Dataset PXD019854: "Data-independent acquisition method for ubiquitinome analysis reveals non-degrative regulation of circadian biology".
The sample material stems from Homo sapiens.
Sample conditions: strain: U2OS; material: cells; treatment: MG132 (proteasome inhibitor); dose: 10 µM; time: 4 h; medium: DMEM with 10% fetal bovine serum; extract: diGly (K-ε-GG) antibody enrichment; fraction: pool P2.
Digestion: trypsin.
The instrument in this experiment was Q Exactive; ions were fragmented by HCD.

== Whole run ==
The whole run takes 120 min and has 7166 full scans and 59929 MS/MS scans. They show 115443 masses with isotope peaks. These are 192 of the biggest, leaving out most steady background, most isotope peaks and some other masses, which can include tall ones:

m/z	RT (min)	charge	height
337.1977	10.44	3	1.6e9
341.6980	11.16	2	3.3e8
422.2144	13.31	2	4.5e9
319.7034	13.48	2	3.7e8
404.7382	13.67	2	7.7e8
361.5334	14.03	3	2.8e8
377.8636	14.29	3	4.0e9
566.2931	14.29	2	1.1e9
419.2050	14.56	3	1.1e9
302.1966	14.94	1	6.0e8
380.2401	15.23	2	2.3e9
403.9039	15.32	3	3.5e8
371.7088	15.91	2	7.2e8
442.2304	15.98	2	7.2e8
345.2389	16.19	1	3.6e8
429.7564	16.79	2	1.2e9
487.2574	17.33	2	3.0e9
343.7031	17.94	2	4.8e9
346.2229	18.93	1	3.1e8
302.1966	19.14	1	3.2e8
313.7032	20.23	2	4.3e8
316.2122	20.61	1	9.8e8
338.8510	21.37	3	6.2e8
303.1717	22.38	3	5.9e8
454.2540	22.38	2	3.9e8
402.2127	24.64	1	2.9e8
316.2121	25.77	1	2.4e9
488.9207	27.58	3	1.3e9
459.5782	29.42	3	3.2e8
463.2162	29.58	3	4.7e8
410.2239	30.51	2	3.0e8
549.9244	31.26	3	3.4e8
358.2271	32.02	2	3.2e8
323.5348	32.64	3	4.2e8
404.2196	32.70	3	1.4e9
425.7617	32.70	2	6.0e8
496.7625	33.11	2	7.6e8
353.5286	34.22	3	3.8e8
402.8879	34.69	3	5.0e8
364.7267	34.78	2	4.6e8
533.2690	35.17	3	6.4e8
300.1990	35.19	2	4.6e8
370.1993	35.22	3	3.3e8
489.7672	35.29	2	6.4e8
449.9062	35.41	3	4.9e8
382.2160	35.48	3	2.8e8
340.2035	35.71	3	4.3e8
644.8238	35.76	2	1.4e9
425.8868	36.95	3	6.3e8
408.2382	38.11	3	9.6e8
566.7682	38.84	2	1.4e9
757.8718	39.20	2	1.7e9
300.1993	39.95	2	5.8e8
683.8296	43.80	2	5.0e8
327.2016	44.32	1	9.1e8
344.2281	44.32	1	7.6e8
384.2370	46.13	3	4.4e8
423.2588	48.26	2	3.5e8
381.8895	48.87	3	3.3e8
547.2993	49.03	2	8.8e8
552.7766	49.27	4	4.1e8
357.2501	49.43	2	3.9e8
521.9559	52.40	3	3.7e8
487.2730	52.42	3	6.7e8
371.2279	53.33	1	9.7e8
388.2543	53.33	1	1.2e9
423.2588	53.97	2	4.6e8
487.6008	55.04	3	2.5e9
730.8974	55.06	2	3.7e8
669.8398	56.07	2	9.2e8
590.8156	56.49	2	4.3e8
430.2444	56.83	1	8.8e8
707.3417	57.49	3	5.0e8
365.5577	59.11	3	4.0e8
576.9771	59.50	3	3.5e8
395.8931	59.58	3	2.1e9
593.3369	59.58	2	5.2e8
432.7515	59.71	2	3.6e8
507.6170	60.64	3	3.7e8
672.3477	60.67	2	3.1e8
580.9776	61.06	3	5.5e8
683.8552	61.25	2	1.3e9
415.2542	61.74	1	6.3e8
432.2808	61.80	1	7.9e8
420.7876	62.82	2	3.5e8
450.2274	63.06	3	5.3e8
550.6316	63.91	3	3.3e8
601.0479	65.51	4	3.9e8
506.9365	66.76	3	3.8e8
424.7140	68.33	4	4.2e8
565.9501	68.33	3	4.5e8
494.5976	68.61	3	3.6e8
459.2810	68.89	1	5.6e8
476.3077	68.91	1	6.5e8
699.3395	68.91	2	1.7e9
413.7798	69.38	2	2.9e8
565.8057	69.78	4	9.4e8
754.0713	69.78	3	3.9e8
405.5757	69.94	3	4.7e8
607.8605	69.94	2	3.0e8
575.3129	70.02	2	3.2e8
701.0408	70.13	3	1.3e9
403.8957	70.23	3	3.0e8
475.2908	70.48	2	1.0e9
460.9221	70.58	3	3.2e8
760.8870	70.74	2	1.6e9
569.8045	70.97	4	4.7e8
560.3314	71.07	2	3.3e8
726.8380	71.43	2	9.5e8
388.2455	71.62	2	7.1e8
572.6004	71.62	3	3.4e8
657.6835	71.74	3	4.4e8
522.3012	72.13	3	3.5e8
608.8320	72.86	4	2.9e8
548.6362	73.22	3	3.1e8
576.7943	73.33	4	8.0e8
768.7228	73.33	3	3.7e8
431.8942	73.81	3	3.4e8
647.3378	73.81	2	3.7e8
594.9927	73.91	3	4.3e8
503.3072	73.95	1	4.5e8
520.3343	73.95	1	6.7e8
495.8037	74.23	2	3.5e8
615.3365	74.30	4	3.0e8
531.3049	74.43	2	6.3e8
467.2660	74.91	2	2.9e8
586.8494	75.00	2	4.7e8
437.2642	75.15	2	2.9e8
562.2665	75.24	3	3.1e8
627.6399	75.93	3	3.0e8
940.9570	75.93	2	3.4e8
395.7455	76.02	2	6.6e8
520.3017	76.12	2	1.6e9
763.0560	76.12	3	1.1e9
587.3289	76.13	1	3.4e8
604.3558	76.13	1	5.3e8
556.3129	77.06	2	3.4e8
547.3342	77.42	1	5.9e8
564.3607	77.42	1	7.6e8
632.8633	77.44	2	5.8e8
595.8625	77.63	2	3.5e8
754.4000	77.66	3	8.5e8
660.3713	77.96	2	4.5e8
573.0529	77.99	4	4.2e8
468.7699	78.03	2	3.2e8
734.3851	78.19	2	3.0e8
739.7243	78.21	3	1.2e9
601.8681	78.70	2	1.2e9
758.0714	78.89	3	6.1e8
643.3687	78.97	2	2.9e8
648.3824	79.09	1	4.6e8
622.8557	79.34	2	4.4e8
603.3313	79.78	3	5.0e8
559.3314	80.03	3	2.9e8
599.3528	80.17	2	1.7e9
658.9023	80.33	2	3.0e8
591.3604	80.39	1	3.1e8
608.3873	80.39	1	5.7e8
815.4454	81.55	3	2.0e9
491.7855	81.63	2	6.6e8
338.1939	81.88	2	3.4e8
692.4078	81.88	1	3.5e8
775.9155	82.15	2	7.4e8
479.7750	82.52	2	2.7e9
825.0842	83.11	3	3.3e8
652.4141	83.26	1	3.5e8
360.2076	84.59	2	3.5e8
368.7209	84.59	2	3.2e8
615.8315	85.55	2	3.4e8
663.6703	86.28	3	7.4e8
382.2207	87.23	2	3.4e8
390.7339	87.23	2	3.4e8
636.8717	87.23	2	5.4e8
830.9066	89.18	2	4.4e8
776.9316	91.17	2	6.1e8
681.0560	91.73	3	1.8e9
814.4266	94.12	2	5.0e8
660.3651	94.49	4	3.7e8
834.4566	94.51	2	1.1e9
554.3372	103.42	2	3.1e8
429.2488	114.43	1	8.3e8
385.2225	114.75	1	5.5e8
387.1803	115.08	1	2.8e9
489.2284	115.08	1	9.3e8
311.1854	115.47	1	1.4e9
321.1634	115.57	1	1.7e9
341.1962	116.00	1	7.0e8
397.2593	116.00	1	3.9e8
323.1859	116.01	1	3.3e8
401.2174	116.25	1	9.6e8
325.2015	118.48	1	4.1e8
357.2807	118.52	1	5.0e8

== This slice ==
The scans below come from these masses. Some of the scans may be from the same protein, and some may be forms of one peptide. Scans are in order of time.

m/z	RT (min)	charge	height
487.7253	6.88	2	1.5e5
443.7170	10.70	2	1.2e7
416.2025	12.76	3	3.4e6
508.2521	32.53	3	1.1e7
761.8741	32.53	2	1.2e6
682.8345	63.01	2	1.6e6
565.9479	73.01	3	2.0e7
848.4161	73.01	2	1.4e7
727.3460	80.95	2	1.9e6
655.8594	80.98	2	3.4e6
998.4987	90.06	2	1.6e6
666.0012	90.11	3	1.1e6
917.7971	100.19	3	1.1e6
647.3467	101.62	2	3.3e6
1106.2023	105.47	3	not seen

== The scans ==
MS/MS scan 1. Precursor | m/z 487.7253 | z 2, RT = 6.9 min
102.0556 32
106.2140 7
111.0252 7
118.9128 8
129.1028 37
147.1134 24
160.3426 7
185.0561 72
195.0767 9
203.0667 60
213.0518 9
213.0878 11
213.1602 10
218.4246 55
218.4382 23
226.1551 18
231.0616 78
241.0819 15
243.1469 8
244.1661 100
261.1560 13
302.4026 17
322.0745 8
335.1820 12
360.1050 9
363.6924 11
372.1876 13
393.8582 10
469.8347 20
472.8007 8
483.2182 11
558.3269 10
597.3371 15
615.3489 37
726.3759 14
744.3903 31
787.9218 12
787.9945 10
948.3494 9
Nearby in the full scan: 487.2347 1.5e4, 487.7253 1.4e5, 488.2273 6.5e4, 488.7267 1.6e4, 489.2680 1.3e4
Fragment annotation: 147.1134: y(1) +K; 244.1661: y(2) +P; 615.3489: y(4) +EK(+114.04); 744.3903: y(5) +E; 231.0616: b(2) +DD; 360.1050: b(3) +E; 129.1028: y(1)-H2O; 226.1551: y(2)-H2O; 597.3371: y(4)-H2O; 726.3759: y(5)-H2O; 363.6924: y(5)-H2O^2; 213.0518: b(2)-H2O; 203.0667: a(2); 372.1876: int EK(+114.04); 102.0556: imm(E)
Interpretation: DDEEK(+114.04)PK
Certainty: 75%
Other possibilities: nothing close

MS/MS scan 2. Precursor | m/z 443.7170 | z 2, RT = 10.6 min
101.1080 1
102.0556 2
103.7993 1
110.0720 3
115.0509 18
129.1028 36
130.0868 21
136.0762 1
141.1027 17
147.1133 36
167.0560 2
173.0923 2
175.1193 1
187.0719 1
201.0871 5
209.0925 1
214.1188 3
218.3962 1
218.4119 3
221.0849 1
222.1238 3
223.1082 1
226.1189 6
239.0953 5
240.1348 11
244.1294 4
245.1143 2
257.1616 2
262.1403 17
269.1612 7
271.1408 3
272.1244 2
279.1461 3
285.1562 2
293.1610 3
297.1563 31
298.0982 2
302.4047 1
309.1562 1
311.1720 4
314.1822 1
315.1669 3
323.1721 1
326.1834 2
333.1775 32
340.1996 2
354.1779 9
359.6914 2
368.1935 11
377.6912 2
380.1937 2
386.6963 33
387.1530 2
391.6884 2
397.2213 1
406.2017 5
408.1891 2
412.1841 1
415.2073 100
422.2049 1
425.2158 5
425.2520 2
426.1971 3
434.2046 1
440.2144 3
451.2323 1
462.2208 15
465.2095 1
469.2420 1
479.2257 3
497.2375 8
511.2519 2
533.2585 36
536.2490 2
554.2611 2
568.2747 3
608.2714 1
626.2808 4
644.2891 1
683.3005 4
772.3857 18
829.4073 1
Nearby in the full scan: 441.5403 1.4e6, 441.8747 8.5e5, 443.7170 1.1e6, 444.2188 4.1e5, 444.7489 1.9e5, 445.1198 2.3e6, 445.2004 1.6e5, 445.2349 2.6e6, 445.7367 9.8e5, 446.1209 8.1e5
Fragment annotation: 147.1133: y(1) +K; 262.1403: y(2) +D; 333.1775: y(3) +A; 462.2208: y(4) +E; 533.2585: y(5) +A; 354.1779: b(2) +(-17.03)-QK(+114.04); 425.2158: b(3) +A; 554.2611: b(4) +E; 129.1028: y(1)-H2O; 130.0868: y(1)-NH3; 244.1294: y(2)-H2O; 245.1143: y(2)-NH3; 315.1669: y(3)-H2O; 408.1891: b(3)-NH3; 536.2490: b(4)-H2O; 608.2714: b(5)-NH3; 326.1834: a(2); 397.2213: a(3); 272.1244: int AEA; 387.1530: int AEAD; 101.1080: imm(K); 102.0556: imm(E)
Interpretation: (-17.03)-QK(+114.04)AEADK
Certainty: 99%
Other possibilities: nothing close

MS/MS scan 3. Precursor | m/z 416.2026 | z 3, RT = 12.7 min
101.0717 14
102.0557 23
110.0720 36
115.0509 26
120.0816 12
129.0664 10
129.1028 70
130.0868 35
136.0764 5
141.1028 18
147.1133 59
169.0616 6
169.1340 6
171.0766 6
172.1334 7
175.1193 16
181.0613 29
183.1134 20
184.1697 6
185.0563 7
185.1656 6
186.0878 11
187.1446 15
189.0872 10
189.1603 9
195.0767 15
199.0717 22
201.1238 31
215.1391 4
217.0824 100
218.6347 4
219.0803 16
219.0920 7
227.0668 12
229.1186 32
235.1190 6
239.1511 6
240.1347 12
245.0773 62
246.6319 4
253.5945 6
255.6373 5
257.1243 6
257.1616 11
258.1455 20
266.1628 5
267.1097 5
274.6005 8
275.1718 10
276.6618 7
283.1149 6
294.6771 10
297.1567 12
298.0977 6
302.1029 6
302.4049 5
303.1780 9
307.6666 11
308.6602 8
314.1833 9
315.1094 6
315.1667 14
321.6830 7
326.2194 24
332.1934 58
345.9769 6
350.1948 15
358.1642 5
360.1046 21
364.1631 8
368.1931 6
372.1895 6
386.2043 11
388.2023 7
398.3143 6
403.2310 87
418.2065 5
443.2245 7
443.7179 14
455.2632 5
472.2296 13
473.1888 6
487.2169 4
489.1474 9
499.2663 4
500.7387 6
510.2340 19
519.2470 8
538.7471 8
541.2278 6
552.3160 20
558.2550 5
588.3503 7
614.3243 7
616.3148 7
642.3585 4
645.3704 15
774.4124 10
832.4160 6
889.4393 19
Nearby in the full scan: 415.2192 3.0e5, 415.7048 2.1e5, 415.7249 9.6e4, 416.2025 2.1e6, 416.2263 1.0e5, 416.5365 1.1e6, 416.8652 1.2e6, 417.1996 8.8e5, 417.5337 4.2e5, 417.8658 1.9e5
Fragment annotation: 147.1133: y(1) +K; 275.1718: y(2) +Q; 332.1934: y(3) +G; 403.2310: y(4) +A; 645.3704: y(5) +K(+114.04); 774.4124: y(6) +E; 889.4393: y(7) +D; 229.1186: b(2) +ID; 358.1642: b(3) +E; 473.1888: b(4) +D; 129.1028: y(1)-H2O; 130.0868: y(1)-NH3; 257.1616: y(2)-H2O; 258.1455: y(2)-NH3; 314.1833: y(3)-H2O; 315.1667: y(3)-NH3; 386.2043: y(4)-NH3; 500.7387: y(8)-H2O^2; 558.2550: y(9)-H2O^2; 201.1238: a(2); 257.1243: int AGQ; 360.1046: int DED; 443.2245: int EK(+114.04)A; 487.2169: int DEK(+114.04); 489.1474: int DEDE; 499.2663: int K(+114.04)AGQ; 101.0717: imm(Q); 102.0557: imm(E)
Interpretation: IDEDEK(+114.04)AGQK
Certainty: 99%
Other possibilities: nothing close

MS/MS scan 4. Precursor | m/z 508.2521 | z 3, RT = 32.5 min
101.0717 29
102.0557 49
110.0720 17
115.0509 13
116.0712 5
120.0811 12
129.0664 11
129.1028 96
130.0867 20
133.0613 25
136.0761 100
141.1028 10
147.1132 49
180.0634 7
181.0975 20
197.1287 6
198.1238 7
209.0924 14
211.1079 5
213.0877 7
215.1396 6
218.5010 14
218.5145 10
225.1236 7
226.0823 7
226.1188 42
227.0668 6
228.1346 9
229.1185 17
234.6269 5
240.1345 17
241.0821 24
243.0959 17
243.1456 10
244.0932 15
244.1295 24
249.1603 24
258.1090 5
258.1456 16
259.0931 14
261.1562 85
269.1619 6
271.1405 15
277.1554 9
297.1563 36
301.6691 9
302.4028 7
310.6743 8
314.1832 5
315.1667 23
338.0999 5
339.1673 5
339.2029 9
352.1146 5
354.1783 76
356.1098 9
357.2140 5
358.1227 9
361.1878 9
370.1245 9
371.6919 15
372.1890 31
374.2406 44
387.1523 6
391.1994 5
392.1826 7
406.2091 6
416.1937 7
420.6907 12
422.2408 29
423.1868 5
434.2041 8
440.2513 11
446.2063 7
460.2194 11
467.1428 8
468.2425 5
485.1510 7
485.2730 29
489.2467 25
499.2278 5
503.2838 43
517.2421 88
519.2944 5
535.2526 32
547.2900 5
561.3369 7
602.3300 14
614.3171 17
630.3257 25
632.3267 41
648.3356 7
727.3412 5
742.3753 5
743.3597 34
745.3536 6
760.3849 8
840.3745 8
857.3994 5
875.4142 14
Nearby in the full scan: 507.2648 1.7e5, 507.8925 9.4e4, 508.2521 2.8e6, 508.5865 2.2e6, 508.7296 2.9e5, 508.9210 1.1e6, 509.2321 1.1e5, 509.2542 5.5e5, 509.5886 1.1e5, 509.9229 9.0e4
Fragment annotation: 147.1132: y(1) +K; 261.1562: y(2) +N; 374.2406: y(3) +L; 503.2838: y(4) +E; 632.3267: y(5) +E; 760.3849: y(6) +Q; 875.4142: y(7) +D; 372.1890: b(2) +EK(+114.04); 535.2526: b(3) +Y; 648.3356: b(4) +I; 129.1028: y(1)-H2O; 130.0867: y(1)-NH3; 243.1456: y(2)-H2O; 244.1295: y(2)-NH3; 357.2140: y(3)-NH3; 485.2730: y(4)-H2O; 614.3171: y(5)-H2O; 742.3753: y(6)-H2O; 743.3597: y(6)-NH3; 371.6919: y(6)-H2O^2; 857.3994: y(7)-H2O; 354.1783: b(2)-H2O; 517.2421: b(3)-H2O; 630.3257: b(4)-H2O; 745.3536: b(5)-H2O; 102.0557: a(1); 228.1346: int LN; 229.1185: int ID; 241.0821: int EE-H2O; 244.0932: int DQ; 249.1603: int YI-CO; 258.1090: int QE; 259.0931: int EE; 277.1554: int YI; 387.1523: int QEE; 392.1826: int YID; 406.2091: int K(+114.04)Y; 519.2944: int K(+114.04)YI; 101.0717: imm(Q); 136.0761: imm(Y)
Interpretation: EK(+114.04)YIDQEELNK
Certainty: 99%
Other possibilities: nothing close

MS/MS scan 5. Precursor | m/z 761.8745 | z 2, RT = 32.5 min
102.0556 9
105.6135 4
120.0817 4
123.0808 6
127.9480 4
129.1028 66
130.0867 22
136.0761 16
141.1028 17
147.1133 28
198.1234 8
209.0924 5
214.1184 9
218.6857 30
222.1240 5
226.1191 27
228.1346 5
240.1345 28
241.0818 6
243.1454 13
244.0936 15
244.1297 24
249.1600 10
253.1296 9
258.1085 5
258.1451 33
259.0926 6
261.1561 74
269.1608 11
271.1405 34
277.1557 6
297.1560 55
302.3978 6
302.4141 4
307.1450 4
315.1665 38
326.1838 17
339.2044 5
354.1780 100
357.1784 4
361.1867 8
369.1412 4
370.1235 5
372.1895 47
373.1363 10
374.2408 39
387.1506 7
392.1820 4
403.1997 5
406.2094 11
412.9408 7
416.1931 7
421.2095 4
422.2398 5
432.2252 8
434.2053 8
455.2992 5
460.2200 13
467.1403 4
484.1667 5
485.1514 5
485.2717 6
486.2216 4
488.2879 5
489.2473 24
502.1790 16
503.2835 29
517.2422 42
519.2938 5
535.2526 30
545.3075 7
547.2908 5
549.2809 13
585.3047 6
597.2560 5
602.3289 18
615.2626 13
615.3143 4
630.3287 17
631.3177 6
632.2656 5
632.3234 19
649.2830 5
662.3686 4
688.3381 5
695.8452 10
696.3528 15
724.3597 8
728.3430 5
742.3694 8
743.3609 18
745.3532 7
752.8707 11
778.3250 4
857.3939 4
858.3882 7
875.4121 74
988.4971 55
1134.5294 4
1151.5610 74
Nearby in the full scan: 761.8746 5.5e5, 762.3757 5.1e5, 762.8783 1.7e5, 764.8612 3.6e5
Same neutral mass as scan 4, at another charge and at about the same time. The peaks in common include that scan's b(2), b(3), y(1), y(2), y(3), y(4), y(5) and y(7).
Fragment annotation: 147.1133: y(1) +K; 261.1561: y(2) +N; 374.2408: y(3) +L; 503.2835: y(4) +E; 632.3234: y(5) +E; 875.4121: y(7) +DQ; 988.4971: y(8) +I; 1151.5610: y(9) +Y; 372.1895: b(2) +EK(+114.04); 535.2526: b(3) +Y; 129.1028: y(1)-H2O; 130.0867: y(1)-NH3; 243.1454: y(2)-H2O; 244.1297: y(2)-NH3; 485.2717: y(4)-H2O; 742.3694: y(6)-H2O; 743.3609: y(6)-NH3; 857.3939: y(7)-H2O; 858.3882: y(7)-NH3; 1134.5294: y(9)-NH3; 354.1780: b(2)-H2O; 517.2422: b(3)-H2O; 630.3287: b(4)-H2O; 745.3532: b(5)-H2O; 102.0556: a(1); 752.8707: p-H2O^2; 228.1346: int LN; 241.0818: int EE-H2O; 244.0936: int DQ; 249.1600: int YI-CO; 258.1085: int QE; 259.0926: int EE; 277.1557: int YI; 357.1784: int IDQ; 369.1412: int QEE-H2O; 373.1363: int DQE; 387.1506: int QEE; 392.1820: int YID; 406.2094: int K(+114.04)Y; 486.2216: int IDQE; 502.1790: int DQEE; 519.2938: int K(+114.04)YI; 136.0761: imm(Y)
Interpretation: EK(+114.04)YIDQEELNK
Certainty: 99%
Other possibilities: nothing close

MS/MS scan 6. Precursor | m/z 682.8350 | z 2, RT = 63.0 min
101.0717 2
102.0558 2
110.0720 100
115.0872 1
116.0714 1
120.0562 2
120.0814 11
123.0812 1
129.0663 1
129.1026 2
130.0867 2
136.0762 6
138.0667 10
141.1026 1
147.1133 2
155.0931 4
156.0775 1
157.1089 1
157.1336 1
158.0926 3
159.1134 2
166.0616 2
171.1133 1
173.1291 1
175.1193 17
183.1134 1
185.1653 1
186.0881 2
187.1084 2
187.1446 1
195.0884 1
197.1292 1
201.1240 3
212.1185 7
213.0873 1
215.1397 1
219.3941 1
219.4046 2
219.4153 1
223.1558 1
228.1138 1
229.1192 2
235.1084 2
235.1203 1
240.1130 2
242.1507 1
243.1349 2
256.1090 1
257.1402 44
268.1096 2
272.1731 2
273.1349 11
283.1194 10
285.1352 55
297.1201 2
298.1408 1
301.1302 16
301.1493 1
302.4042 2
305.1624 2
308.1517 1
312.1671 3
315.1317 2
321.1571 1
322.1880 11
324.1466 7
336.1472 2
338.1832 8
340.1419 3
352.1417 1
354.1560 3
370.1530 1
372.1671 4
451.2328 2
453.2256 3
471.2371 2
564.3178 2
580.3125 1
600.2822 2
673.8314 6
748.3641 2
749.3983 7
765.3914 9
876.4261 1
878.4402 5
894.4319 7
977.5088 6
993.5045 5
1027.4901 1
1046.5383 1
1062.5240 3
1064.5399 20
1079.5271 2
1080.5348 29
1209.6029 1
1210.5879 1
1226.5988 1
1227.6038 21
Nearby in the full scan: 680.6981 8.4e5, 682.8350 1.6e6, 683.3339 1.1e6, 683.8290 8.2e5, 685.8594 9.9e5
Fragment annotation: nothing assigned
Interpretation: no peptide assigned

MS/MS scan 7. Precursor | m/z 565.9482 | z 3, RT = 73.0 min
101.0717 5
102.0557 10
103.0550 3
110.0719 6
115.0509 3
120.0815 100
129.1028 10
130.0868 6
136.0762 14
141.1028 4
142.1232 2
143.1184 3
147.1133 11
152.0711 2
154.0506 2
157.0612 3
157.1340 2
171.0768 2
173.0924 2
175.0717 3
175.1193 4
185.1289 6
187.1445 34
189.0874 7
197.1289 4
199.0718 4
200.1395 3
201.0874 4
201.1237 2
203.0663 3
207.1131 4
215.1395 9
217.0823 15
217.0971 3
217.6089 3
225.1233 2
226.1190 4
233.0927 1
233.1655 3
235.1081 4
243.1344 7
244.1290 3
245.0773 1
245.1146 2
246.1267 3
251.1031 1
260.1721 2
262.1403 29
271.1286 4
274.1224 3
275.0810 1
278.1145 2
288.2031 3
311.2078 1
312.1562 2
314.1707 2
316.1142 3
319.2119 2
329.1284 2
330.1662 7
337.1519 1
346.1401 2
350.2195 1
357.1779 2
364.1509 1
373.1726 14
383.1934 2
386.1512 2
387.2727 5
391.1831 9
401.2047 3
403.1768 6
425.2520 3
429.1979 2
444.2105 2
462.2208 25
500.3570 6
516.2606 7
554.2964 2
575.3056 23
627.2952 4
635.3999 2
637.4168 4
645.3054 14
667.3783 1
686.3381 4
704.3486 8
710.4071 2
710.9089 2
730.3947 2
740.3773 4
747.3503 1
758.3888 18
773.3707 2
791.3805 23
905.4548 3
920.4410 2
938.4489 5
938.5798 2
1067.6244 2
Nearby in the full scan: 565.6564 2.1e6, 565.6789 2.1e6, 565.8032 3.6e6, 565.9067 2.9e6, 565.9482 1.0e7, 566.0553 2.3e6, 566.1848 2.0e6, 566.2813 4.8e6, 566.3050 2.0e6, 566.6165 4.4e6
Fragment annotation: 147.1133: y(1) +K; 262.1403: y(2) +D; 391.1831: y(3) +E; 462.2208: y(4) +A; 575.3056: y(5) +L; 704.3486: y(6) +E; 791.3805: y(7) +S; 938.4489: y(8) +F; 403.1768: b(2) +K(+114.04)C(+57.02); 516.2606: b(3) +L; 645.3054: b(4) +E; 758.3888: b(5) +L; 905.4548: b(6) +F; 129.1028: y(1)-H2O; 130.0868: y(1)-NH3; 244.1290: y(2)-H2O; 245.1146: y(2)-NH3; 373.1726: y(3)-H2O; 444.2105: y(4)-H2O; 686.3381: y(6)-H2O; 773.3707: y(7)-H2O; 920.4410: y(8)-H2O; 386.1512: b(2)-NH3; 627.2952: b(4)-H2O; 740.3773: b(5)-H2O; 730.3947: a(5); 157.1340: int LA-CO; 173.0924: int AE-CO; 185.1289: int LA; 189.0874: int SE-CO; 199.0718: int SE-H2O; 201.0874: int AE; 207.1131: int FS-CO; 215.1395: int LE-CO; 217.0823: int SE; 217.0971: int FS-H2O; 225.1233: int LE-H2O; 235.1081: int FS; 243.1344: int LE; 245.0773: int ED; 246.1267: int C(+57.02)L-CO; 274.1224: int C(+57.02)L; 312.1562: int SEL-H2O; 314.1707: int ELA; 316.1142: int AED; 330.1662: int SEL; 346.1401: int FSE-H2O; 364.1509: int FSE; 401.2047: int SELA; 429.1979: int LAED; 102.0557: imm(E); 120.0815: imm(F)
Interpretation: K(+114.04)C(+57.02)LELFSELAEDK
Certainty: 99%
Other possibilities: nothing close

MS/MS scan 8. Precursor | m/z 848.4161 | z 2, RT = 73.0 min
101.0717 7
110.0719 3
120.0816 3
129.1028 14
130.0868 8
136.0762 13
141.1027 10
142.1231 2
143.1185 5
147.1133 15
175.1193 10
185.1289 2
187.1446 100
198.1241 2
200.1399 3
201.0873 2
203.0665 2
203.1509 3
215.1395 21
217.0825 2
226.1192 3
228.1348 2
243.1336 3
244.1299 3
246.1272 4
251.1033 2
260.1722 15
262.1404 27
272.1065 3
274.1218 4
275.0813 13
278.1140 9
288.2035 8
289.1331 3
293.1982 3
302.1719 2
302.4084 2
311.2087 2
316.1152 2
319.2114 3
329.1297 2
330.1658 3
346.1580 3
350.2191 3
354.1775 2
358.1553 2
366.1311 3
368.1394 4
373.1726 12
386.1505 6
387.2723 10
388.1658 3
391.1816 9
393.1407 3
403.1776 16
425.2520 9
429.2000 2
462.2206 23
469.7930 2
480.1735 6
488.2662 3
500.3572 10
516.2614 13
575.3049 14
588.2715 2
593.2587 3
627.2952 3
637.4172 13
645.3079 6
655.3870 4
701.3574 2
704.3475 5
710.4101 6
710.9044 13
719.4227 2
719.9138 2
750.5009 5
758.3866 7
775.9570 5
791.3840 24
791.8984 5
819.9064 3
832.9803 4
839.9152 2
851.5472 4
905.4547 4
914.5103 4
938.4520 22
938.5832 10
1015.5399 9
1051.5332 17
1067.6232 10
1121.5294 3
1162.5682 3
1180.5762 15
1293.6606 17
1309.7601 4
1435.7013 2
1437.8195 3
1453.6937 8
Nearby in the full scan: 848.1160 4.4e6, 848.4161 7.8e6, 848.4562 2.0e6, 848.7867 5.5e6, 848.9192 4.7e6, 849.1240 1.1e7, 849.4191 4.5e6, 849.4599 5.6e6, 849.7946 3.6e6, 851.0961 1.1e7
The same neutral mass as scan 7, in a different charge state and at about the same time. Recurring here: that scan's y(1), y(2), y(3), y(4), y(5), y(6), y(7) and y(8).
Fragment annotation: 147.1133: y(1) +K; 262.1404: y(2) +D; 391.1816: y(3) +E; 462.2206: y(4) +A; 575.3049: y(5) +L; 704.3475: y(6) +E; 791.3840: y(7) +S; 938.4520: y(8) +F; 1051.5332: y(9) +L; 1180.5762: y(10) +E; 1293.6606: y(11) +L; 1453.6937: y(12) +C(+57.02); 403.1776: b(2) +K(+114.04)C(+57.02); 516.2614: b(3) +L; 645.3079: b(4) +E; 758.3866: b(5) +L; 905.4547: b(6) +F; 1121.5294: b(8) +SE; 129.1028: y(1)-H2O; 130.0868: y(1)-NH3; 244.1299: y(2)-H2O; 373.1726: y(3)-H2O; 1162.5682: y(10)-H2O; 386.1505: b(2)-NH3; 627.2952: b(4)-H2O; 488.2662: a(3); 316.1152: int AED; 330.1658: int SEL; 429.2000: int LAED; 120.0816: imm(F)
Interpretation: K(+114.04)C(+57.02)LELFSELAEDK
Certainty: 99%
Other possibilities: nothing close

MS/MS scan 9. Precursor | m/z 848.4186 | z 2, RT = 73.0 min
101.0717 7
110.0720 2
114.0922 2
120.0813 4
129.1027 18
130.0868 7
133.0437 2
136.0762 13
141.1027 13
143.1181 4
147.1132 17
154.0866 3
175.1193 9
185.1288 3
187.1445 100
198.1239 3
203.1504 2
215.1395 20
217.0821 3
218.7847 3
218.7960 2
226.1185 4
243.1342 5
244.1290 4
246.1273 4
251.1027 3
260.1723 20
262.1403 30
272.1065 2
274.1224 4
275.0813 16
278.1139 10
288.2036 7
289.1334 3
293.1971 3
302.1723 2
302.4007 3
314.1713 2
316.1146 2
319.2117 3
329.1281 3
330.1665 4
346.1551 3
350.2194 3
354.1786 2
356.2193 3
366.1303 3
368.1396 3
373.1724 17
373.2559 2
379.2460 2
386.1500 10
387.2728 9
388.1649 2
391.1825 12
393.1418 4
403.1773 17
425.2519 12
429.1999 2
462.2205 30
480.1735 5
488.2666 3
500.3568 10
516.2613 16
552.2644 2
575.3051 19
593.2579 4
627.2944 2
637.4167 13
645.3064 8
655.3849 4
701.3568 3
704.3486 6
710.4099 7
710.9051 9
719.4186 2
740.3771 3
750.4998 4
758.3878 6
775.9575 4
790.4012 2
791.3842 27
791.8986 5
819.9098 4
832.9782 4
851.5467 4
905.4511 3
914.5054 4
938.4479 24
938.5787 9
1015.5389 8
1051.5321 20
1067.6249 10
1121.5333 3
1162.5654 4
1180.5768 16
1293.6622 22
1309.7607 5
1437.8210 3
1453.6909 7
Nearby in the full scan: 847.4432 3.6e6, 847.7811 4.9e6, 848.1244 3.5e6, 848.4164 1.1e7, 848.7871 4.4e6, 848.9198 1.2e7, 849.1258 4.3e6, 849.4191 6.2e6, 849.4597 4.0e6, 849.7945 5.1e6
The same neutral mass as scan 7, in a different charge state and at about the same time. Recurring here: that scan's y(1), y(2), y(3), y(4), y(5), y(6), y(7) and y(8).
Fragment annotation: 147.1132: y(1) +K; 262.1403: y(2) +D; 391.1825: y(3) +E; 462.2205: y(4) +A; 575.3051: y(5) +L; 704.3486: y(6) +E; 791.3842: y(7) +S; 938.4479: y(8) +F; 1051.5321: y(9) +L; 1180.5768: y(10) +E; 1293.6622: y(11) +L; 1453.6909: y(12) +C(+57.02); 403.1773: b(2) +K(+114.04)C(+57.02); 516.2613: b(3) +L; 645.3064: b(4) +E; 758.3878: b(5) +L; 905.4511: b(6) +F; 1121.5333: b(8) +SE; 129.1027: y(1)-H2O; 130.0868: y(1)-NH3; 244.1290: y(2)-H2O; 373.1724: y(3)-H2O; 1162.5654: y(10)-H2O; 386.1500: b(2)-NH3; 627.2944: b(4)-H2O; 740.3771: b(5)-H2O; 552.2644: b(8)-H2O^2; 488.2666: a(3); 185.1288: int LA; 215.1395: int LE-CO; 217.0821: int SE; 243.1342: int LE; 246.1273: int C(+57.02)L-CO; 274.1224: int C(+57.02)L; 314.1713: int ELA; 316.1146: int AED; 330.1665: int SEL; 356.2193: int LEL; 429.1999: int LAED; 120.0813: imm(F); 133.0437: imm(C(cam))
Interpretation: K(+114.04)C(+57.02)LELFSELAEDK
Certainty: 99%
Other possibilities: nothing close

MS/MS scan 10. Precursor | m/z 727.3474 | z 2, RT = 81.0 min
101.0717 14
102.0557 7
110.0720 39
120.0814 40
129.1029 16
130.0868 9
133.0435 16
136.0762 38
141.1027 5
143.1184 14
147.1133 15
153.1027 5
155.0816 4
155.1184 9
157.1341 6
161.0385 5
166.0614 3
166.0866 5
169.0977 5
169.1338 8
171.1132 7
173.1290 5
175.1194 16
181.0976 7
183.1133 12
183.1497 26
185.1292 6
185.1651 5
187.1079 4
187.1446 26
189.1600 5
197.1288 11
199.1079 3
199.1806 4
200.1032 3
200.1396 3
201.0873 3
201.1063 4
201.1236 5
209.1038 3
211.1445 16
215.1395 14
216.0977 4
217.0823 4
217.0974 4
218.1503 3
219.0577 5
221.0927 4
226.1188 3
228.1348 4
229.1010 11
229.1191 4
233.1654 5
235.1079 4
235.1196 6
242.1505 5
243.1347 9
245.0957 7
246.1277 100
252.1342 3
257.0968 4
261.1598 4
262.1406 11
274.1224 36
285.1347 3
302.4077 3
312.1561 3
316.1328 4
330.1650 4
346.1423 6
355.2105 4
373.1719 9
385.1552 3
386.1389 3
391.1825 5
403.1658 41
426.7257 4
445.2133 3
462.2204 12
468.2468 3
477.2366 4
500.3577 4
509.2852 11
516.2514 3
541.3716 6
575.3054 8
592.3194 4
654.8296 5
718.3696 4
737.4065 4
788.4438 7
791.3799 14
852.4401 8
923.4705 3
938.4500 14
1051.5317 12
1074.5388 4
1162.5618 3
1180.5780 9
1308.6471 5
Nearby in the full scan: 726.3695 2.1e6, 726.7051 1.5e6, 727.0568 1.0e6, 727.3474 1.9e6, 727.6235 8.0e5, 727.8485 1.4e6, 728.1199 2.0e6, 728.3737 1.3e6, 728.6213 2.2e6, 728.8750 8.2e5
Against scan 8, the neutral mass is about 242.14 Da lighter. The peaks in common include that scan's y(2), y(3), y(4), y(5), y(7), y(8), y(9) and y(10). Shifted by that mass: scan 8's b(3) to 274.1224 (b(2) here), b(4) to 403.1658 (b(3) here), b(5) to 516.2514 (b(4) here).
Fragment annotation: 147.1133: y(1) +K; 262.1406: y(2) +D; 391.1825: y(3) +E; 462.2204: y(4) +A; 575.3054: y(5) +L; 791.3799: y(7) +SE; 938.4500: y(8) +F; 1051.5317: y(9) +L; 1180.5780: y(10) +E; 274.1224: b(2) +C(+57.02)L; 403.1658: b(3) +E; 516.2514: b(4) +L; 129.1029: y(1)-H2O; 130.0868: y(1)-NH3; 373.1719: y(3)-H2O; 1162.5618: y(10)-H2O; 385.1552: b(3)-H2O; 133.0435: a(1); 246.1277: a(2); 312.1561: int SEL-H2O; 330.1650: int SEL; 477.2366: int ELFS; 102.0557: imm(E); 120.0814: imm(F)
Interpretation: C(+57.02)LELFSELAEDK
Certainty: 99%
Other possibilities: nothing close

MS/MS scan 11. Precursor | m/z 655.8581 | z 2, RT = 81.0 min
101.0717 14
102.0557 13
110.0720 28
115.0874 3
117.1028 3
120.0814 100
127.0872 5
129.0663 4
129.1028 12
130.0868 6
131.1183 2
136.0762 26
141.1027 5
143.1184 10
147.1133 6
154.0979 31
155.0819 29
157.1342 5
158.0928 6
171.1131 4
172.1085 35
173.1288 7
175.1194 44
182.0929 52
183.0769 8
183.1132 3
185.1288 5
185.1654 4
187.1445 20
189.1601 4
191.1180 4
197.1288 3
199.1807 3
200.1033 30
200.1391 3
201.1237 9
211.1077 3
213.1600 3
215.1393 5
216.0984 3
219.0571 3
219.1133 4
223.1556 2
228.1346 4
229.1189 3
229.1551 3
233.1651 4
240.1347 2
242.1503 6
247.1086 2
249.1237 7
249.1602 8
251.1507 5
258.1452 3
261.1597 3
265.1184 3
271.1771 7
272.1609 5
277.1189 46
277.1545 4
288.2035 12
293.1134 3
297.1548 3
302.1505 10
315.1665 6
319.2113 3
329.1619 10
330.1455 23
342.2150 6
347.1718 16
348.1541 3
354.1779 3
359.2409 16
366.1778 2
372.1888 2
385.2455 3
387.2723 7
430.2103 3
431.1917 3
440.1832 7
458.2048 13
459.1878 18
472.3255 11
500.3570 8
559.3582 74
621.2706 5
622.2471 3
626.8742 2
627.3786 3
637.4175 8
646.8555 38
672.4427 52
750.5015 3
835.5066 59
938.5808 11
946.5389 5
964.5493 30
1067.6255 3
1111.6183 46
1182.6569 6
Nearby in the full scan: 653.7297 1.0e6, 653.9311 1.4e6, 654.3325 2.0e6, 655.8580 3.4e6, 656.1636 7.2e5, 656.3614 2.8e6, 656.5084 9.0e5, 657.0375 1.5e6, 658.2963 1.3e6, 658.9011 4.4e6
Fragment annotation: 175.1194: y(1) +R; 288.2035: y(2) +L; 359.2409: y(3) +A; 472.3255: y(4) +I; 559.3582: y(5) +S; 672.4427: y(6) +I; 835.5066: y(7) +Y; 964.5493: y(8) +E; 1111.6183: y(9) +F; 1182.6569: y(10) +A; 200.1033: b(2) +QA; 347.1718: b(3) +F; 158.0928: y(1)-NH3; 271.1771: y(2)-NH3; 342.2150: y(3)-NH3; 946.5389: y(8)-H2O; 182.0929: b(2)-H2O; 183.0769: b(2)-NH3; 329.1619: b(3)-H2O; 330.1455: b(3)-NH3; 458.2048: b(4)-H2O; 459.1878: b(4)-NH3; 621.2706: b(5)-H2O; 622.2471: b(5)-NH3; 101.0717: a(1); 172.1085: a(2); 646.8555: p-H2O^2; 157.1342: int IA-CO; 173.1288: int IS-CO; 183.1132: int IS-H2O; 185.1288: int IA; 191.1180: int AF-CO; 201.1237: int IS; 219.1133: int AF; 249.1237: int FE-CO; 249.1602: int YI-CO; 265.1184: int EY-CO; 272.1609: int SIA; 277.1189: int FE; 277.1545: int YI; 293.1134: int EY; 348.1541: int AFE; 385.2455: int ISIA; 440.1832: int FEY; 102.0557: imm(E); 120.0814: imm(F); 136.0762: imm(Y)
Interpretation: QAFEYISIALR
Certainty: 99%
Other possibilities: nothing close

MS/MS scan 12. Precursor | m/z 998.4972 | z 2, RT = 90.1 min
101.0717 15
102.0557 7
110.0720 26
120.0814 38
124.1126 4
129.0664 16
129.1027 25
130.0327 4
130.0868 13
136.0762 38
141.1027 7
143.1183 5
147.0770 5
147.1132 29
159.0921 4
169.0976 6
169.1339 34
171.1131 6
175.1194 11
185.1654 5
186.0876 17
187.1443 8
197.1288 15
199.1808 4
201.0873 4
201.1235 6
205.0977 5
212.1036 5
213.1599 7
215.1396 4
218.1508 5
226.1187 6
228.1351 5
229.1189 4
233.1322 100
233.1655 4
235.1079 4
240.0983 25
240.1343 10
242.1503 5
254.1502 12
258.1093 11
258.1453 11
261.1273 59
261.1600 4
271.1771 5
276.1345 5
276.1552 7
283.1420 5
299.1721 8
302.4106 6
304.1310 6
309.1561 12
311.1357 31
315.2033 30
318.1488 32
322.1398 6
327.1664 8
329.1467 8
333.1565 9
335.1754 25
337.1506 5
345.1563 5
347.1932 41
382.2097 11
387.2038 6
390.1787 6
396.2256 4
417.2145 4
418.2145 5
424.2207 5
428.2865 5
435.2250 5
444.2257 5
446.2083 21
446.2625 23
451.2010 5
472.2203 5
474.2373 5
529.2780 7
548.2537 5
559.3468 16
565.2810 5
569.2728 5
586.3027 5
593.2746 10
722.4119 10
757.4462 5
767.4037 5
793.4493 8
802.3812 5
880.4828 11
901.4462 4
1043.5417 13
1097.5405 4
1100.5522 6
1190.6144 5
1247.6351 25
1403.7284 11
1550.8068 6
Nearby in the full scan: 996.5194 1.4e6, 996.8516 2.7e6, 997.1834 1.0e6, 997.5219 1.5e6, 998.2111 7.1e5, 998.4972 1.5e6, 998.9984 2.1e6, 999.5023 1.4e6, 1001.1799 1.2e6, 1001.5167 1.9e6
Fragment annotation: 147.1132: y(1) +K; 276.1552: y(2) +E; 347.1932: y(3) +A; 446.2625: y(4) +V; 559.3468: y(5) +L; 722.4119: y(6) +Y; 793.4493: y(7) +A; 880.4828: y(8) +S; 1043.5417: y(9) +Y; 1190.6144: y(10) +F; 1247.6351: y(11) +G; 1403.7284: y(13) +GV; 1550.8068: y(14) +F; 261.1273: b(2) +M(+15.99)I; 318.1488: b(3) +G; 446.2083: b(4) +Q; 593.2746: b(5) +F; 129.1027: y(1)-H2O; 130.0868: y(1)-NH3; 258.1453: y(2)-H2O; 197.1288: b(2)-CH4SO; 254.1502: b(3)-CH4SO; 382.2097: b(4)-CH4SO; 529.2780: b(5)-CH4SO; 586.3027: b(6)-CH4SO; 233.1322: a(2); 418.2145: a(4); 565.2810: a(5); 143.1183: int IG-CO; 171.1131: int IG; 185.1654: int LV-CO; 186.0876: int GQ; 201.0873: int AE; 205.0977: int FG; 213.1599: int LV; 235.1079: int AY; 276.1345: int QF; 299.1721: int IGQ; 304.1310: int YSA-H2O; 322.1398: int YSA; 333.1565: int GQF; 390.1787: int GQFG; 435.2250: int SAYL; 101.0717: imm(Q); 102.0557: imm(E); 120.0814: imm(F); 136.0762: imm(Y)
Interpretation: M(+15.99)IGQFGVGFYSAYLVAEK
Certainty: 99%
Other possibilities: nothing close

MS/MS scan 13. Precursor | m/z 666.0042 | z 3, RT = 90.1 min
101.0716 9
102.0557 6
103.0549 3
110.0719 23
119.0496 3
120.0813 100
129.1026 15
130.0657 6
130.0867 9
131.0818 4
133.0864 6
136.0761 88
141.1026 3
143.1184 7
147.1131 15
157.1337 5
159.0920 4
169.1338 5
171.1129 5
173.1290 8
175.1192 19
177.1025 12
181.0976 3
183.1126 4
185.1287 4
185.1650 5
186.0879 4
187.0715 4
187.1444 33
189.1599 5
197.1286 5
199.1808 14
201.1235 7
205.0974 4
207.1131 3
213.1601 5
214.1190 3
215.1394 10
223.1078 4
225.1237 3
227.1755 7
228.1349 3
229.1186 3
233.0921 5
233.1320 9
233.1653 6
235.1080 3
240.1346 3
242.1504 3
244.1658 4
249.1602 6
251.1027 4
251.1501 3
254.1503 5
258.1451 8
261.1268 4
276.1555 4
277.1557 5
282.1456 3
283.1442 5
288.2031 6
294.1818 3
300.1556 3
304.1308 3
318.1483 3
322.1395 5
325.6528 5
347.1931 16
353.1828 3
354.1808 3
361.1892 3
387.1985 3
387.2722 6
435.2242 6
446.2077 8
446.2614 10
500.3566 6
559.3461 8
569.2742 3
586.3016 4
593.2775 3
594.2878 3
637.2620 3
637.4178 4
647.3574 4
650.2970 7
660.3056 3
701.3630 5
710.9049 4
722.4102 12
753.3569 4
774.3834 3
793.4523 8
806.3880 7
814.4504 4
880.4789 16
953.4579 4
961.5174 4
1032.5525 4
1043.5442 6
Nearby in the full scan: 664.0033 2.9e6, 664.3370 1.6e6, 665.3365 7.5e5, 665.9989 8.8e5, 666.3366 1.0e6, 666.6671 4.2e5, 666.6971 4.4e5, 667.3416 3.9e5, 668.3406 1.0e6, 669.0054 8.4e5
The same neutral mass as scan 12, at another charge and at about the same time. Shared peaks include that scan's y(2), y(3), y(4), y(5), y(6), y(7), y(8) and y(9).
Fragment annotation: 147.1131: y(1) +K; 276.1555: y(2) +E; 347.1931: y(3) +A; 446.2614: y(4) +V; 559.3461: y(5) +L; 722.4102: y(6) +Y; 793.4523: y(7) +A; 880.4789: y(8) +S; 1043.5442: y(9) +Y; 261.1268: b(2) +M(+15.99)I; 318.1483: b(3) +G; 446.2077: b(4) +Q; 593.2775: b(5) +F; 650.2970: b(6) +G; 806.3880: b(8) +VG; 953.4579: b(9) +F; 129.1026: y(1)-H2O; 130.0867: y(1)-NH3; 258.1451: y(2)-H2O; 197.1286: b(2)-CH4SO; 254.1503: b(3)-CH4SO; 586.3016: b(6)-CH4SO; 233.1320: a(2); 143.1184: int IG-CO; 171.1129: int IG; 177.1025: int FG-CO; 185.1650: int LV-CO; 186.0879: int GQ; 205.0974: int FG; 207.1131: int AY-CO; 213.1601: int LV; 214.1190: int GVG; 223.1078: int YS-CO; 233.0921: int YS-H2O; 235.1080: int AY; 249.1602: int YL-CO; 251.1027: int YS; 277.1557: int YL; 282.1456: int VAE-H2O; 300.1556: int VAE; 304.1308: int YSA-H2O; 322.1395: int YSA; 361.1892: int FGVG; 435.2242: int SAYL; 101.0716: imm(Q); 102.0557: imm(E); 120.0813: imm(F); 136.0761: imm(Y)
Interpretation: M(+15.99)IGQFGVGFYSAYLVAEK
Certainty: 99%
Other possibilities: nothing close

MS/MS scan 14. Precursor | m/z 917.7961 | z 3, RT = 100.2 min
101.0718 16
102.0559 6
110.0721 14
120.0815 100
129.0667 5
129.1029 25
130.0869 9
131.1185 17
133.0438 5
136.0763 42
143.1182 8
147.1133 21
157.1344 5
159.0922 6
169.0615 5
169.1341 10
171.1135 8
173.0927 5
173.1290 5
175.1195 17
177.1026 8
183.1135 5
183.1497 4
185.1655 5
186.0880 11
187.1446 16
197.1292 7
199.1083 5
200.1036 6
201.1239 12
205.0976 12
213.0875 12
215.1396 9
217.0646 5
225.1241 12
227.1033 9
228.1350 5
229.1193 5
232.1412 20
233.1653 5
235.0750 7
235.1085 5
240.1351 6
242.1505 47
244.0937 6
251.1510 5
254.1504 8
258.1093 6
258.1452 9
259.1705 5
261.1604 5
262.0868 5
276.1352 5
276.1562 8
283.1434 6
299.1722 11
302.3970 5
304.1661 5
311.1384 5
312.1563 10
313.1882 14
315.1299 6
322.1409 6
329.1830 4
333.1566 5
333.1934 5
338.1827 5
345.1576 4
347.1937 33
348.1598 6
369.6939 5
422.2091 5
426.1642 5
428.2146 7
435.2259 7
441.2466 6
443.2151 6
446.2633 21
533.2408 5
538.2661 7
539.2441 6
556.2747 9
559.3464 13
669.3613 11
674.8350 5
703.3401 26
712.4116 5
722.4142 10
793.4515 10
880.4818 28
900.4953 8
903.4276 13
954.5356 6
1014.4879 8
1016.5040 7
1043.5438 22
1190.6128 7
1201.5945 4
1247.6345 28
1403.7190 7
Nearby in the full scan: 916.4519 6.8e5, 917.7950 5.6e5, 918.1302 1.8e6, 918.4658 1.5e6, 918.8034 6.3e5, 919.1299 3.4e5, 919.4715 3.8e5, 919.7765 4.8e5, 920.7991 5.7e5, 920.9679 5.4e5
Relative to scan 13, the neutral mass is about 755.38 Da heavier. Recurring here: scan 13's y(2), y(3), y(4), y(5), y(6), y(7), y(8) and y(9). Shifted by that mass: scan 13's b(2) to 1016.5040 (b(10) here), b(4) to 1201.5945 (b(12) here).
Fragment annotation: 147.1133: y(1) +K; 276.1562: y(2) +E; 347.1937: y(3) +A; 446.2633: y(4) +V; 559.3464: y(5) +L; 722.4142: y(6) +Y; 793.4515: y(7) +A; 880.4818: y(8) +S; 1043.5438: y(9) +Y; 1190.6128: y(10) +F; 1247.6345: y(11) +G; 1403.7190: y(13) +GV; 242.1505: b(2) +LQ; 313.1882: b(3) +A; 441.2466: b(5) +GA; 556.2747: b(6) +D; 669.3613: b(7) +I; 903.4276: b(9) +SM(+15.99); 1016.5040: b(10) +I; 1201.5945: b(12) +GQ; 129.1029: y(1)-H2O; 130.0869: y(1)-NH3; 258.1452: y(2)-H2O; 329.1830: y(3)-H2O; 225.1241: b(2)-NH3; 538.2661: b(6)-H2O; 539.2441: b(6)-NH3; 129.0667: int AG; 143.1182: int IG-CO; 171.1135: int IG; 173.1290: int IS-CO; 177.1026: int FG-CO; 183.1135: int IS-H2O; 186.0880: int GQ; 200.1036: int QA; 201.1239: int IS; 205.0976: int FG; 217.0646: int SM(+15.99)-H2O; 229.1193: int DI; 235.0750: int SM(+15.99); 235.1085: int AY; 244.0937: int GAD; 276.1352: int QF; 283.1434: int FY-CO; 299.1722: int IGQ; 304.1661: int FGV; 311.1384: int FY; 315.1299: int AGAD; 322.1409: int YSA; 333.1566: int GQF; 348.1598: int ISM(+15.99); 435.2259: int SAYL; 101.0718: imm(Q); 102.0559: imm(E); 120.0815: imm(F); 136.0763: imm(Y)
Interpretation: LQAGADISM(+15.99)IGQFGVGFYSAYLVAEK
Certainty: 99%
Other possibilities: nothing close

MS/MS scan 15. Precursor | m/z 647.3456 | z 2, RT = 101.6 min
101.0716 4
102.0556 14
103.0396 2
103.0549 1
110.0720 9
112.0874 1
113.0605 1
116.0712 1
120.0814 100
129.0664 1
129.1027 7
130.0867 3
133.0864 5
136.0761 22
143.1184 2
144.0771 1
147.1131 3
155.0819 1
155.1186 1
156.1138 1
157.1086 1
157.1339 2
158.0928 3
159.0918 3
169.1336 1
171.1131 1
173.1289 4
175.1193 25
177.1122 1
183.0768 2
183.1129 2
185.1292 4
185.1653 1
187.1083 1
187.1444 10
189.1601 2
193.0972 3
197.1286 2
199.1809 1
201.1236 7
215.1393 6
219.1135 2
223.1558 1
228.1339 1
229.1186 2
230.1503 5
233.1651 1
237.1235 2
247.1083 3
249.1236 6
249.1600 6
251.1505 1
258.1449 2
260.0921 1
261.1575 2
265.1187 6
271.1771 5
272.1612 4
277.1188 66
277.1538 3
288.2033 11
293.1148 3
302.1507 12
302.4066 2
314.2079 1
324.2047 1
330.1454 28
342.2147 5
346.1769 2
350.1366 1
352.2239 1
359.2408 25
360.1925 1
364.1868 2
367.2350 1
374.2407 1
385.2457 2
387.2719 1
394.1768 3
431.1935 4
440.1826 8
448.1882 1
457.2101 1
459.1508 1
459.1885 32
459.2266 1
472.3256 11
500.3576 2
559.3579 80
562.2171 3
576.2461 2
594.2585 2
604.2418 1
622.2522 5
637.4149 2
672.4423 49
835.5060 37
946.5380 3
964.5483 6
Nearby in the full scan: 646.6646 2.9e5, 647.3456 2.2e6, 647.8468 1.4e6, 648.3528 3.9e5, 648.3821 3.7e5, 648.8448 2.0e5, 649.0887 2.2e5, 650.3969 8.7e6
Against scan 11, the neutral mass is about 17.03 Da lighter. The peaks in common include that scan's y(1), y(2), y(3), y(4), y(5), y(6), y(7) and y(8). Shifted by that mass: that scan's b(2) to 183.0768, b(3) to 330.1454.
Fragment annotation: 175.1193: y(1) +R; 288.2033: y(2) +L; 359.2408: y(3) +A; 472.3256: y(4) +I; 559.3579: y(5) +S; 672.4423: y(6) +I; 835.5060: y(7) +Y; 964.5483: y(8) +E; 183.0768: b(2) +(-17.03)-QA; 330.1454: b(3) +F; 459.1885: b(4) +E; 622.2522: b(5) +Y; 157.1086: y(1)-H2O; 158.0928: y(1)-NH3; 271.1771: y(2)-NH3; 342.2147: y(3)-NH3; 946.5380: y(8)-H2O; 604.2418: b(5)-H2O; 155.0819: a(2); 302.1507: a(3); 431.1935: a(4); 594.2585: a(5); 157.1339: int IA-CO; 173.1289: int IS-CO; 183.1129: int IS-H2O; 185.1292: int IA; 201.1236: int IS; 219.1135: int AF; 249.1236: int FE-CO; 249.1600: int YI-CO; 265.1187: int EY-CO; 272.1612: int SIA; 277.1188: int FE; 277.1538: int YI; 293.1148: int EY; 314.2079: int ISI; 346.1769: int YIS-H2O; 364.1868: int YIS; 385.2457: int ISIA; 440.1826: int FEY; 101.0716: imm(Q); 102.0556: imm(E); 112.0874: imm(R-NH3); 120.0814: imm(F); 136.0761: imm(Y)
Interpretation: (-17.03)-QAFEYISIALR
Certainty: 99%
Other possibilities: nothing close

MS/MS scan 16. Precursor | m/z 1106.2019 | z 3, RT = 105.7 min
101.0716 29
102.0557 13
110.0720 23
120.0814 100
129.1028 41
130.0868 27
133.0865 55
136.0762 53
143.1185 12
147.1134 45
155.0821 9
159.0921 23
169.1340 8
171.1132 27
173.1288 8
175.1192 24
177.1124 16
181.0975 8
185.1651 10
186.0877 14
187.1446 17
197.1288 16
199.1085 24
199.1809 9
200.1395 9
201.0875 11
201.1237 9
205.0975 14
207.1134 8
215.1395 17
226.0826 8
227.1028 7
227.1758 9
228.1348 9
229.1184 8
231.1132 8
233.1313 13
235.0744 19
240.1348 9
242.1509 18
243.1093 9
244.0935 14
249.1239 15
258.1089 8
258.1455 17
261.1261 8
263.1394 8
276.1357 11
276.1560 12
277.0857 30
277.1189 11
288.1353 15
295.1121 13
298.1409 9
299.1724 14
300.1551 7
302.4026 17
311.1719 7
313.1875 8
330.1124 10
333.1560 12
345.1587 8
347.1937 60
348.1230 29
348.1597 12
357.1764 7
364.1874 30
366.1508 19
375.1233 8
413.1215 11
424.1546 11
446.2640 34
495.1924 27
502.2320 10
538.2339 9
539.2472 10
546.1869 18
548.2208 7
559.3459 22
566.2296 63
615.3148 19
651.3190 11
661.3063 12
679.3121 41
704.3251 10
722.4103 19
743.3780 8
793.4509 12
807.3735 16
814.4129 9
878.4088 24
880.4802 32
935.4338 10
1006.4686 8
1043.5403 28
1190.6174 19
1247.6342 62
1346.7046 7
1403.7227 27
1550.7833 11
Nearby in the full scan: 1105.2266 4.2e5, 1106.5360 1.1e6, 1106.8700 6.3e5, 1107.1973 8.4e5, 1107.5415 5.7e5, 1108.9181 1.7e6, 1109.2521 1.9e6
Relative to scan 14, the neutral mass is about 565.22 Da heavier. Shared peaks include scan 14's y(5), y(6), y(7), y(8), y(9), y(10), y(11) and y(13). Shifted by that mass: scan 14's b(2) to 807.3735 (b(7) here), b(3) to 878.4088 (b(8) here), b(5) to 1006.4686 (b(10) here).
Fragment annotation: 147.1134: y(1) +K; 276.1560: y(2) +E; 347.1937: y(3) +A; 446.2640: y(4) +V; 559.3459: y(5) +L; 722.4103: y(6) +Y; 793.4509: y(7) +A; 880.4802: y(8) +S; 1043.5403: y(9) +Y; 1190.6174: y(10) +F; 1247.6342: y(11) +G; 1346.7046: y(12) +V; 1403.7227: y(13) +G; 1550.7833: y(14) +F; 366.1508: b(3) +AFM(+15.99); 495.1924: b(4) +E; 566.2296: b(5) +A; 679.3121: b(6) +L; 807.3735: b(7) +Q; 878.4088: b(8) +A; 935.4338: b(9) +G; 1006.4686: b(10) +A; 129.1028: y(1)-H2O; 130.0868: y(1)-NH3; 258.1455: y(2)-H2O; 615.3148: y(11)-H2O^2; 502.2320: b(5)-CH4SO; 548.2208: b(5)-H2O; 661.3063: b(6)-H2O; 743.3780: b(7)-CH4SO; 814.4129: b(8)-CH4SO; 538.2339: a(5); 651.3190: a(6); 143.1185: int IG-CO; 171.1132: int IG; 173.1288: int IS-CO; 186.0877: int GQ; 201.0875: int EA; 201.1237: int IS; 205.0975: int FG; 229.1184: int DI; 233.1313: int M(+15.99)I-CO; 235.0744: int SM(+15.99); 242.1509: int LQ; 244.0935: int GAD; 261.1261: int M(+15.99)I; 276.1357: int QF; 277.0857: int M(+15.99)E; 295.1121: int FM(+15.99); 299.1724: int IGQ; 300.1551: int ADI; 313.1875: int ALQ; 330.1124: int M(+15.99)EA-H2O; 333.1560: int GQF; 348.1230: int M(+15.99)EA; 348.1597: int ISM(+15.99); 357.1764: int GADI; 424.1546: int FM(+15.99)E; 101.0716: imm(Q); 102.0557: imm(E); 120.0814: imm(F); 136.0762: imm(Y)
Interpretation: AFM(+15.99)EALQAGADISM(+15.99)IGQFGVGFYSAYLVAEK
Certainty: 99%
Other possibilities: nothing close

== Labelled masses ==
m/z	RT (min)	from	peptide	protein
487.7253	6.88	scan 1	DDEEK(+114.04)PK (uncertain)	HSP90AB1 (or a close relative), if the peptide is right
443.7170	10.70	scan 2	(-17.03)-QK(+114.04)AEADK	HSP90AB1 (or a close relative)
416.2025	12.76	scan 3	IDEDEK(+114.04)AGQK	SPAST
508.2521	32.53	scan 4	EK(+114.04)YIDQEELNK	HSP90AB1 (or a close relative)
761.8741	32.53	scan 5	EK(+114.04)YIDQEELNK	HSP90AB1 (or a close relative)
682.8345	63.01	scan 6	unknown	-
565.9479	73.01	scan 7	K(+114.04)C(+57.02)LELFSELAEDK	HSP90AB1
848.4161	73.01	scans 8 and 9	K(+114.04)C(+57.02)LELFSELAEDK	HSP90AB1
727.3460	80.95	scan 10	C(+57.02)LELFSELAEDK	HSP90AB1
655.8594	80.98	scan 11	QAFEYISIALR	SPAST
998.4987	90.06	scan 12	M(+15.99)IGQFGVGFYSAYLVAEK	HSP90AB1 (or a close relative)
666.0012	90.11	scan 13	M(+15.99)IGQFGVGFYSAYLVAEK	HSP90AB1 (or a close relative)
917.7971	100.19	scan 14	LQAGADISM(+15.99)IGQFGVGFYSAYLVAEK	HSP90AB1 (or a close relative)
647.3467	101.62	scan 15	(-17.03)-QAFEYISIALR	SPAST
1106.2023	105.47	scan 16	AFM(+15.99)EALQAGADISM(+15.99)IGQFGVGFYSAYLVAEK	HSP90AB1 (or a close relative)

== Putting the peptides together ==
- Scans 2, 4, 5, 7, 8, 9, 10, 12, 13, 14 and 16: 7 peptides of Heat shock protein HSP 90-beta (HSP90AB1, P08238). These scans cover residues 112-142, 274-284, 411-423 and 640-646 of its 724 residues. 5 of the peptides could also come from a close relative. Scan 1 may belong here too.
- Scans 3, 11 and 15: 2 peptides of Spastin (SPAST, Q9UBP0). These scans cover residues 122-142 of its 616 residues.